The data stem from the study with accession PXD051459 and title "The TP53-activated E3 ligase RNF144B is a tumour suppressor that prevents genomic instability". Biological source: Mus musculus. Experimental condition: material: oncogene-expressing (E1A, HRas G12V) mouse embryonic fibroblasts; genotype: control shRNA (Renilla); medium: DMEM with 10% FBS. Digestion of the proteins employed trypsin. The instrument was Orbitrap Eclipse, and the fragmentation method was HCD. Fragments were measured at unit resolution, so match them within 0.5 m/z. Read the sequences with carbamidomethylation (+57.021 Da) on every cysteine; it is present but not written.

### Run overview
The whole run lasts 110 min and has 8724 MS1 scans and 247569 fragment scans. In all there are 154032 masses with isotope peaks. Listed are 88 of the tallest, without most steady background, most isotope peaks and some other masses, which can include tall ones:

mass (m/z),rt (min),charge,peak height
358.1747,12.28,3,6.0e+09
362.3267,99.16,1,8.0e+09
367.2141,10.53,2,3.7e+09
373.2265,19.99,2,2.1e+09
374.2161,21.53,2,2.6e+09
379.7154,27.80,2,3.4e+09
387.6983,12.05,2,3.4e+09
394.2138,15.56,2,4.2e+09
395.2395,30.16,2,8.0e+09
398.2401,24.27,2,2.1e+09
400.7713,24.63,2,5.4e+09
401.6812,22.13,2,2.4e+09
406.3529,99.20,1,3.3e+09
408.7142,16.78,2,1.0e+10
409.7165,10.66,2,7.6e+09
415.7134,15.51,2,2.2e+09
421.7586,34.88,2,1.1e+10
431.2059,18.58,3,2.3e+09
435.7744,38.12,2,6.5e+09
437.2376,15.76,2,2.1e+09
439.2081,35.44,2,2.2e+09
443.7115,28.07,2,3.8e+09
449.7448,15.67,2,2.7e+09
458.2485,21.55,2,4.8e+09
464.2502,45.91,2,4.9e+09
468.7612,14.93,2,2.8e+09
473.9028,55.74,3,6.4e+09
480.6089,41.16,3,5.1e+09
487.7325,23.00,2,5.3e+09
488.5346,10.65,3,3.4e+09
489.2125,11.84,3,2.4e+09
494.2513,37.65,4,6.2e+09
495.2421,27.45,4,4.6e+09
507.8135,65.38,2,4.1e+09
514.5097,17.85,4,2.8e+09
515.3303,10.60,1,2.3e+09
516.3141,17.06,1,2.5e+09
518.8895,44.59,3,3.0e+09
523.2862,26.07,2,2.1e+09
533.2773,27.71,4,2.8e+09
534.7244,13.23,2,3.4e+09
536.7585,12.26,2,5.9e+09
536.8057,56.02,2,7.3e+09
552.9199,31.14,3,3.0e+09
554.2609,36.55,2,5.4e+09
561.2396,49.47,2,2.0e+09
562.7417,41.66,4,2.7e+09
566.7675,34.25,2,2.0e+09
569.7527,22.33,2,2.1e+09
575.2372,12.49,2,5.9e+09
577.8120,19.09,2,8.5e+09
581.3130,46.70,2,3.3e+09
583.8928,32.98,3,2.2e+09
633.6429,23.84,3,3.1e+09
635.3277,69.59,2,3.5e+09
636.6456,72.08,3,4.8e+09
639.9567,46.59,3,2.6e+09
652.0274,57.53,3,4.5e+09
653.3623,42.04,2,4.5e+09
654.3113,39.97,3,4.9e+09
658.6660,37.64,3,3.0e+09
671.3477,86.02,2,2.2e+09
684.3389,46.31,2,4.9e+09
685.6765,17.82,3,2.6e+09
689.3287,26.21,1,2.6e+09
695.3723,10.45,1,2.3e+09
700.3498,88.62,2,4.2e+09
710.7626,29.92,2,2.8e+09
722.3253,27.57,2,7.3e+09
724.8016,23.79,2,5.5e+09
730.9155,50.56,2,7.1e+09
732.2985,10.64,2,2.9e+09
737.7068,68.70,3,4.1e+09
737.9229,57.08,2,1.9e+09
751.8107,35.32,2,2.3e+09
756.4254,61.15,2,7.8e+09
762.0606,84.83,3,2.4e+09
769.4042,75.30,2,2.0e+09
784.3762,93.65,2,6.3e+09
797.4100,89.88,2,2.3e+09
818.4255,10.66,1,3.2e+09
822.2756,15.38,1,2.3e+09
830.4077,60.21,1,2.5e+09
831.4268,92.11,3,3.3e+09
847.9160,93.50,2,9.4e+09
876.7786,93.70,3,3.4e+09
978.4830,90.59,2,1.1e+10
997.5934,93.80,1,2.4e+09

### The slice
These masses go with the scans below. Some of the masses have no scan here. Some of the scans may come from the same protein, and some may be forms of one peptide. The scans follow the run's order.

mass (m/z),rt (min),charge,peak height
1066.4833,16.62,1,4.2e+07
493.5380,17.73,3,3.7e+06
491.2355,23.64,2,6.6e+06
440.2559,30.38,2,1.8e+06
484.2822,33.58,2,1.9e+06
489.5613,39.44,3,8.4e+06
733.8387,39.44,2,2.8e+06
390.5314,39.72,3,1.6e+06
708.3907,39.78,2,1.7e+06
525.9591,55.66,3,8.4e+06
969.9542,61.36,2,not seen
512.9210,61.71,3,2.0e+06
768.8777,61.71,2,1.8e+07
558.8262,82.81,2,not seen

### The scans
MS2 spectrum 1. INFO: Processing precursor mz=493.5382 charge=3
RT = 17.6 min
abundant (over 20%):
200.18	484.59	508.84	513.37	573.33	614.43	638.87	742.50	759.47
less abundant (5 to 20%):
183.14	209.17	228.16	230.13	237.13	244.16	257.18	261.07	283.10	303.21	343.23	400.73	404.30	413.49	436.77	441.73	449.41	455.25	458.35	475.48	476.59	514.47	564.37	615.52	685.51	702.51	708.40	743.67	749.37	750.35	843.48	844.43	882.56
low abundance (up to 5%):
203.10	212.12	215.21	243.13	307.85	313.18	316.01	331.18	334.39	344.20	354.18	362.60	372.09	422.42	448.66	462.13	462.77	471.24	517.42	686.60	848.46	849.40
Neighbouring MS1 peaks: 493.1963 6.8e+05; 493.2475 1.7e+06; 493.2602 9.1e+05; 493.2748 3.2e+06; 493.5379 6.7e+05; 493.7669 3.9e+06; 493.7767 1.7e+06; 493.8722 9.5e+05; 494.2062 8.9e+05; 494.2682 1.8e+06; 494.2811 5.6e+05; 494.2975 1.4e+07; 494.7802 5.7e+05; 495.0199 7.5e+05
Assignment: DSMETDDCPRPR
Conf.: 0.99
Annotated peaks: 203.10 is b2, 343.23 is y5^2, 400.73 is y6^2, 458.35 is y7^2, 508.84 is y8^2, 564.37 is b5 or y9-18^2, 573.33 is y9^2, 638.87 is y10^2, 685.51 is y5, 686.60 is y5+i

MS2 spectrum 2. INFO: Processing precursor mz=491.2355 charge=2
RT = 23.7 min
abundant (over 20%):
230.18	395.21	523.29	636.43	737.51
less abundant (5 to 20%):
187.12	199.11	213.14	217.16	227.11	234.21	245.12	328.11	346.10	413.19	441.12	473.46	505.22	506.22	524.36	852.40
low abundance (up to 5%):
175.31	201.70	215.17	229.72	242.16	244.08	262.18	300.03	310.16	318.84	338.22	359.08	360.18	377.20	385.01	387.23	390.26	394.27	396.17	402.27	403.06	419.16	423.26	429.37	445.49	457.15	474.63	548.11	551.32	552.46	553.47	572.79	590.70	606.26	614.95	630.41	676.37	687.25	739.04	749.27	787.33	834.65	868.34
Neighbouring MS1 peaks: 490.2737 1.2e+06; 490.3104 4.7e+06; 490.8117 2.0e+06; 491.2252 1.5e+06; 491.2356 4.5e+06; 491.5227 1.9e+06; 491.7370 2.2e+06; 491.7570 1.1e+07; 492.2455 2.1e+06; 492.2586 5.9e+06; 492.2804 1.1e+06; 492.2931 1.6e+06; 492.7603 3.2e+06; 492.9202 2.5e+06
Assignment: EDTIQGYR
Conf.: 0.99
Annotated peaks: 217.16 is a2, 227.11 is b2-18, 245.12 is b2, 328.11 is b3-18, 338.22 is y2, 346.10 is b3, 377.20 is y3-18, 395.21 is y3, 396.17 is y3+i, 506.22 is y4-17, 523.29 is y4, 524.36 is y4+i, 636.43 is y5, 737.51 is y6, 852.40 is y7

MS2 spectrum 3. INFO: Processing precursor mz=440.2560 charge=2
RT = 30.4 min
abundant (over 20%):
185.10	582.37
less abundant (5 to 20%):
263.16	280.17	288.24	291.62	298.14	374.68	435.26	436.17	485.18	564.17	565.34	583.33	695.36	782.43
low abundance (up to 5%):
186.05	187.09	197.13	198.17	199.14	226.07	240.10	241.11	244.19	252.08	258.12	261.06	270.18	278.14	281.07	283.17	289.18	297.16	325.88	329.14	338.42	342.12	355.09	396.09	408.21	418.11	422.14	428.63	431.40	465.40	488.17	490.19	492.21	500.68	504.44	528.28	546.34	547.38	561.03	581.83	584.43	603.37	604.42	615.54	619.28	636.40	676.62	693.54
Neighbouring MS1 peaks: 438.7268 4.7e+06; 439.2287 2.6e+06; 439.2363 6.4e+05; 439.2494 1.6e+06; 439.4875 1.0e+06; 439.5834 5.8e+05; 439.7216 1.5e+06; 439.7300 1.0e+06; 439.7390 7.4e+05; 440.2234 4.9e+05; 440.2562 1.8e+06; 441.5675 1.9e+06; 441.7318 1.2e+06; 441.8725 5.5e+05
Assignment: SPLLQHGK
Conf.: 0.70
Annotated peaks: 185.10 is b2, 270.18 is a3, 280.17 is b3-18, 291.62 is y5^2, 298.14 is b3, 565.34 is y5-17, 582.37 is y5, 583.33 is y5+i, 695.36 is y6

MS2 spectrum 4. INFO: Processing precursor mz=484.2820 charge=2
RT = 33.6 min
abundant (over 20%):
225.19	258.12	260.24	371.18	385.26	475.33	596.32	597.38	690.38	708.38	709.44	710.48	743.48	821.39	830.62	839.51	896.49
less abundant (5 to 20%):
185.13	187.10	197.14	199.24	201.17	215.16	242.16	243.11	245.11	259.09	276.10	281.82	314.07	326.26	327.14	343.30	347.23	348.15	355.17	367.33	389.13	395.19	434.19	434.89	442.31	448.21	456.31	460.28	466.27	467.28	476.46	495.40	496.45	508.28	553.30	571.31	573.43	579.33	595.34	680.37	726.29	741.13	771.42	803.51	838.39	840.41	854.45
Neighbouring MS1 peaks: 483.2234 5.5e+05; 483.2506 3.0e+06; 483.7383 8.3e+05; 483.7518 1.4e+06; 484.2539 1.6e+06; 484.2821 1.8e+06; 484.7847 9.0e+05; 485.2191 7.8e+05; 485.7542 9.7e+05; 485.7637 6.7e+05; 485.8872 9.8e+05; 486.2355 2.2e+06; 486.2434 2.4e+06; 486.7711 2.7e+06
Assignment: HSGLLAELK
Conf.: 0.99
Annotated peaks: 197.14 is a2, 225.19 is b2, 242.16 is y2-18, 260.24 is y2, 389.13 is y3, 395.19 is b4, 442.31 is y4-18, 460.28 is y4, 475.33 is prec-18^2, 508.28 is b5, 573.43 is y5, 579.33 is b6, 690.38 is b7-18, 708.38 is b7, 709.44 is b7+i, 743.48 is y7, 803.51 is b8-18, 821.39 is b8, 830.62 is y8

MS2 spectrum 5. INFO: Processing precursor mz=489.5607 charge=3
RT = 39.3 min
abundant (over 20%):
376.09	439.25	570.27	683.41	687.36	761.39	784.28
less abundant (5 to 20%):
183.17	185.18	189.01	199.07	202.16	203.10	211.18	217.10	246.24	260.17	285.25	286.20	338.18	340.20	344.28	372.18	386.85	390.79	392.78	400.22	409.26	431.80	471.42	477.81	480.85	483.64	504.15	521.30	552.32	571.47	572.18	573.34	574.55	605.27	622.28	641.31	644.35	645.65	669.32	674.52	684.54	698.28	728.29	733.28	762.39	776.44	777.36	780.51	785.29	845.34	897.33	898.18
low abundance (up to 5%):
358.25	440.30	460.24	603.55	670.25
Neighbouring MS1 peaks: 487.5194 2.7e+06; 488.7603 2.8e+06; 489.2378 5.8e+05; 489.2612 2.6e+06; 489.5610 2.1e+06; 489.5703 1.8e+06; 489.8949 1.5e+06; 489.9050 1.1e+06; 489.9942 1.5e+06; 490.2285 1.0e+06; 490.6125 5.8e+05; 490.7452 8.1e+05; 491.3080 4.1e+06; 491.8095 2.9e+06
Assignment: RQN[+0.9840]GDDPLMTYR
Conf.: 0.95
Annotated peaks: 285.25 is b2, 338.18 is y2, 344.28 is b6^2, 372.18 is a3, 390.79 is y6^2, 392.78 is b7^2, 400.22 is b3, 439.25 is y3, 440.30 is y3+i, 483.64 is prec-18^3, 552.32 is y4-18, 570.27 is y4, 571.47 is y4+i, 572.18 is b5, 669.32 is b6-18, 670.25 is b6-18+i, 683.41 is y5, 684.54 is y5+i, 687.36 is b6, 780.51 is y6, 784.28 is b7, 785.29 is b7+i, 897.33 is b8, 898.18 is b8+i

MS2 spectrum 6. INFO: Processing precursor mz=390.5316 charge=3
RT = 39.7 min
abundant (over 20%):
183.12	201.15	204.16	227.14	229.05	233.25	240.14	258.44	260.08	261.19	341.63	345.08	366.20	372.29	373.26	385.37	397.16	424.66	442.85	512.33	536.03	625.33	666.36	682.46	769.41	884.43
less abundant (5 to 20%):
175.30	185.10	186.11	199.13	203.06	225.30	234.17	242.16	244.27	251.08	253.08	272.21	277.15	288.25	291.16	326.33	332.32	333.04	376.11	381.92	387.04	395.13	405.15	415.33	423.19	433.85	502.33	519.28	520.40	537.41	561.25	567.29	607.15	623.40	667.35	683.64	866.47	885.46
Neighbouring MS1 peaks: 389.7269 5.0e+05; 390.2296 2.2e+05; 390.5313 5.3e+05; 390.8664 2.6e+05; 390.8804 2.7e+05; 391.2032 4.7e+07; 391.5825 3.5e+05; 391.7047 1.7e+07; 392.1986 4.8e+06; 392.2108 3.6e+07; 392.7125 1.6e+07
Assignment: GDLDSGLDHLK
Conf.: 0.99
Annotated peaks: 242.16 is y2-18, 260.08 is y2, 341.63 is y6^2, 385.37 is y7^2, 397.16 is y3, 442.85 is y8^2, 512.33 is y4 or b10^2, 625.33 is y5, 682.46 is y6, 683.64 is y6+i, 769.41 is y7, 884.43 is y8, 885.46 is y8+i

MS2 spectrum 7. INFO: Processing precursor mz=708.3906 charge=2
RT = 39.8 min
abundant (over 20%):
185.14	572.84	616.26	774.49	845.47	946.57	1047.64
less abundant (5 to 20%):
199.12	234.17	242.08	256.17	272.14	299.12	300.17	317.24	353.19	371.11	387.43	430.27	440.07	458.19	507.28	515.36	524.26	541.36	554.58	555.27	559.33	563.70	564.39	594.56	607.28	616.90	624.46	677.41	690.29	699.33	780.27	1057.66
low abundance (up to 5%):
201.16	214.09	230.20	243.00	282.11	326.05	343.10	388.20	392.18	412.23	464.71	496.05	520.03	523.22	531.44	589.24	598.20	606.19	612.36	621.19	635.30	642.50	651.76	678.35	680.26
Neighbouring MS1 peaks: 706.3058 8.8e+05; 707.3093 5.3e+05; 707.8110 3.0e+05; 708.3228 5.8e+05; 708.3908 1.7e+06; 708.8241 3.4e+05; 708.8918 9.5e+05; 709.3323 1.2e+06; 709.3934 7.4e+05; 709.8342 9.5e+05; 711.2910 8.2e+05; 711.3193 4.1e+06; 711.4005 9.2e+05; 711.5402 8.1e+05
Assignment: ALSPTTAPAVSSVSK
Conf.: 0.99
Annotated peaks: 185.14 is b2, 234.17 is y2, 272.14 is b3, 507.28 is y5, 515.36 is y11-18^2, 524.26 is y11^2, 572.84 is y12^2, 589.24 is y6-17, 616.26 is y13^2, 642.50 is b7, 677.41 is y7, 774.49 is y8, 845.47 is y9, 946.57 is y10, 1047.64 is y11

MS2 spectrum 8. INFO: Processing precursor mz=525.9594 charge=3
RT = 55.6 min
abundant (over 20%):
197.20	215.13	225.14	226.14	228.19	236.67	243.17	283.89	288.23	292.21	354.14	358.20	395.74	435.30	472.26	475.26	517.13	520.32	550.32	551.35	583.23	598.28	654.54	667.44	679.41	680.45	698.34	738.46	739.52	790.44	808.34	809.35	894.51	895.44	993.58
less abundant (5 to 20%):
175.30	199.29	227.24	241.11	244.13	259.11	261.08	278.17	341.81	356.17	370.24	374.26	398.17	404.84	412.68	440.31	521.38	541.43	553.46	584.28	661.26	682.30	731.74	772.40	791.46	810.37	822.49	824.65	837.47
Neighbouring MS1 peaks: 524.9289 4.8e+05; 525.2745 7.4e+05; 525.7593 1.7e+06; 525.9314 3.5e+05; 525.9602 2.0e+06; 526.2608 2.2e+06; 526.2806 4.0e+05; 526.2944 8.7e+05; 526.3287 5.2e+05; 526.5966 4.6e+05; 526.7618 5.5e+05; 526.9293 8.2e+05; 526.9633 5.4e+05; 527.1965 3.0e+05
Assignment: RSNPQVGVAFPYIK
Conf.: 0.99
Annotated peaks: 228.19 is b4^2, 243.17 is y2-17, 292.21 is b5^2, 341.81 is b6^2, 358.20 is b3, 370.24 is b7^2, 520.32 is y4, 521.38 is y4+i, 583.23 is b5, 584.28 is b5+i, 667.44 is y5, 682.30 is b6, 738.46 is y6, 739.52 is b7, 837.47 is y7, 894.51 is y8, 895.44 is y8+i, 993.58 is y9

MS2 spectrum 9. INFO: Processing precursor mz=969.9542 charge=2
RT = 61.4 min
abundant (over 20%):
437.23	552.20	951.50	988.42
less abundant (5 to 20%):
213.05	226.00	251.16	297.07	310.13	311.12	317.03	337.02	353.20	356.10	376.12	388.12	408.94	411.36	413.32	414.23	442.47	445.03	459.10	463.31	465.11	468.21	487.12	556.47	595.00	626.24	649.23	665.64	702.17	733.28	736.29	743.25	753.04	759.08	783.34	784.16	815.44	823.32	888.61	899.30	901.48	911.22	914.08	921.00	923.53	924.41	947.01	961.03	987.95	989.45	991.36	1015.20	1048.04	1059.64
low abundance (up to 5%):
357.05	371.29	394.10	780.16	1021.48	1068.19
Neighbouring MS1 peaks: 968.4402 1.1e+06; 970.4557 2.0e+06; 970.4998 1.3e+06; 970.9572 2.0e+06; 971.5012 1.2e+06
Assignment: MGQAVPAPAGAPPGGQPDYSA
Conf.: 0.85
Annotated peaks: 317.03 is b3, 371.29 is b4-17, 388.12 is b4, 437.23 is y4-18, 459.10 is a5, 487.12 is b5, 552.20 is y5, 823.32 is b9, 923.53 is a11, 951.50 is b11, 961.03 is prec-18^2, 988.42 is y10, 989.45 is y10+i, 1059.64 is y11

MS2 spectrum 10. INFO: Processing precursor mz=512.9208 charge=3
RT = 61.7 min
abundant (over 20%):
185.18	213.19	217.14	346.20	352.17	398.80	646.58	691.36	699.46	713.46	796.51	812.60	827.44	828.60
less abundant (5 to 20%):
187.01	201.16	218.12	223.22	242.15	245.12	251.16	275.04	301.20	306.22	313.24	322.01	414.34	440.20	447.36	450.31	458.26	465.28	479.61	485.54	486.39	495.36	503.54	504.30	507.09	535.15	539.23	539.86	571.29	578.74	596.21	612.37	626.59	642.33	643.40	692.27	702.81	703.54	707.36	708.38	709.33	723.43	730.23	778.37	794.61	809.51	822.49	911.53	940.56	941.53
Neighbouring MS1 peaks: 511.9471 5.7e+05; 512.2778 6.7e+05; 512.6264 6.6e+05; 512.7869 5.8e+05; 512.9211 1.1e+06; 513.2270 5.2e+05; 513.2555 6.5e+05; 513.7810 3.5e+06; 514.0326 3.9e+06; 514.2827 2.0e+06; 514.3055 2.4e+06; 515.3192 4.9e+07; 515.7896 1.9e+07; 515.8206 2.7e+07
Assignment: TDIQIAVPSGCYGR
Conf.: 0.99
Annotated peaks: 217.14 is b2, 398.80 is y7^2, 458.26 is b4, 507.09 is prec-18^3, 571.29 is b5, 612.37 is y5, 642.33 is b6, 699.46 is y6, 723.43 is b7-18, 778.37 is y7-18, 796.51 is y7

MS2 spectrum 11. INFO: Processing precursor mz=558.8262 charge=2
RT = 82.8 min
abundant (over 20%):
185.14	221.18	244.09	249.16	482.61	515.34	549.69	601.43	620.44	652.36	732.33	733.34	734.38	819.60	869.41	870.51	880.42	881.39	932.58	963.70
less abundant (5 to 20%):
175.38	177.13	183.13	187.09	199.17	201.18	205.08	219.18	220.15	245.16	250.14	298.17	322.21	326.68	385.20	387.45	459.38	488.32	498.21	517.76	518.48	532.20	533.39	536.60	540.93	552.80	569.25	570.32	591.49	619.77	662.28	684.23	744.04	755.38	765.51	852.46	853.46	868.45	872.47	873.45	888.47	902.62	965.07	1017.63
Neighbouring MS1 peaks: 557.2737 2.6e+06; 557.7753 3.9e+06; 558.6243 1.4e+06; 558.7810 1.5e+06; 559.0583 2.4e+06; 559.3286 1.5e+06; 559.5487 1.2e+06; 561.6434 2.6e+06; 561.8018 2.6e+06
Assignment: SPLSMLTLVR
Conf.: 0.99
Annotated peaks: 185.14 is b2, 298.17 is b3, 385.20 is b4, 488.32 is y4, 498.21 is b5-18, 515.34 is y9^2, 549.69 is prec-18^2, 601.43 is y5, 732.33 is y6, 819.60 is y7, 932.58 is y8

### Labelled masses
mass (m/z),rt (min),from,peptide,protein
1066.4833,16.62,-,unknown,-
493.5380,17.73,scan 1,DSMETDDCPRPR,Nup188
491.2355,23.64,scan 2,EDTIQGYR,Xrcc5
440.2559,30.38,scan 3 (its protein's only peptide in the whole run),SPLLQHGK (uncertain),"Tdrd6, if the peptide is right (rests on one peptide)"
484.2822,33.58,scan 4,HSGLLAELK,Haus5
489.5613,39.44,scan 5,RQN[+0.9840]GDDPLMTYR,Lmna
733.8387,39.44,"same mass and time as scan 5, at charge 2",RQN[+0.9840]GDDPLMTYR,Lmna
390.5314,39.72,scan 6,GDLDSGLDHLK,Xrcc5
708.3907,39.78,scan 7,ALSPTTAPAVSSVSK,Gatad2b
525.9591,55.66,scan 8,RSNPQVGVAFPYIK,Xrcc5
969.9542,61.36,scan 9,MGQAVPAPAGAPPGGQPDYSA,Fubp1
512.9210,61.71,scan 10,TDIQIAVPSGCYGR,Dut
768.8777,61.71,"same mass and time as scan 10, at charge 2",TDIQIAVPSGCYGR,Dut
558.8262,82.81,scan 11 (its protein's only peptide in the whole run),SPLSMLTLVR,Mms22l (rests on one peptide)

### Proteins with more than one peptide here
- Scans 2, 6 and 8: 3 peptides of X-ray repair cross-complementing protein 5 (Xrcc5, P27641). These scans cover residues 179-189, 308-315 and 400-413 of its 732 residues.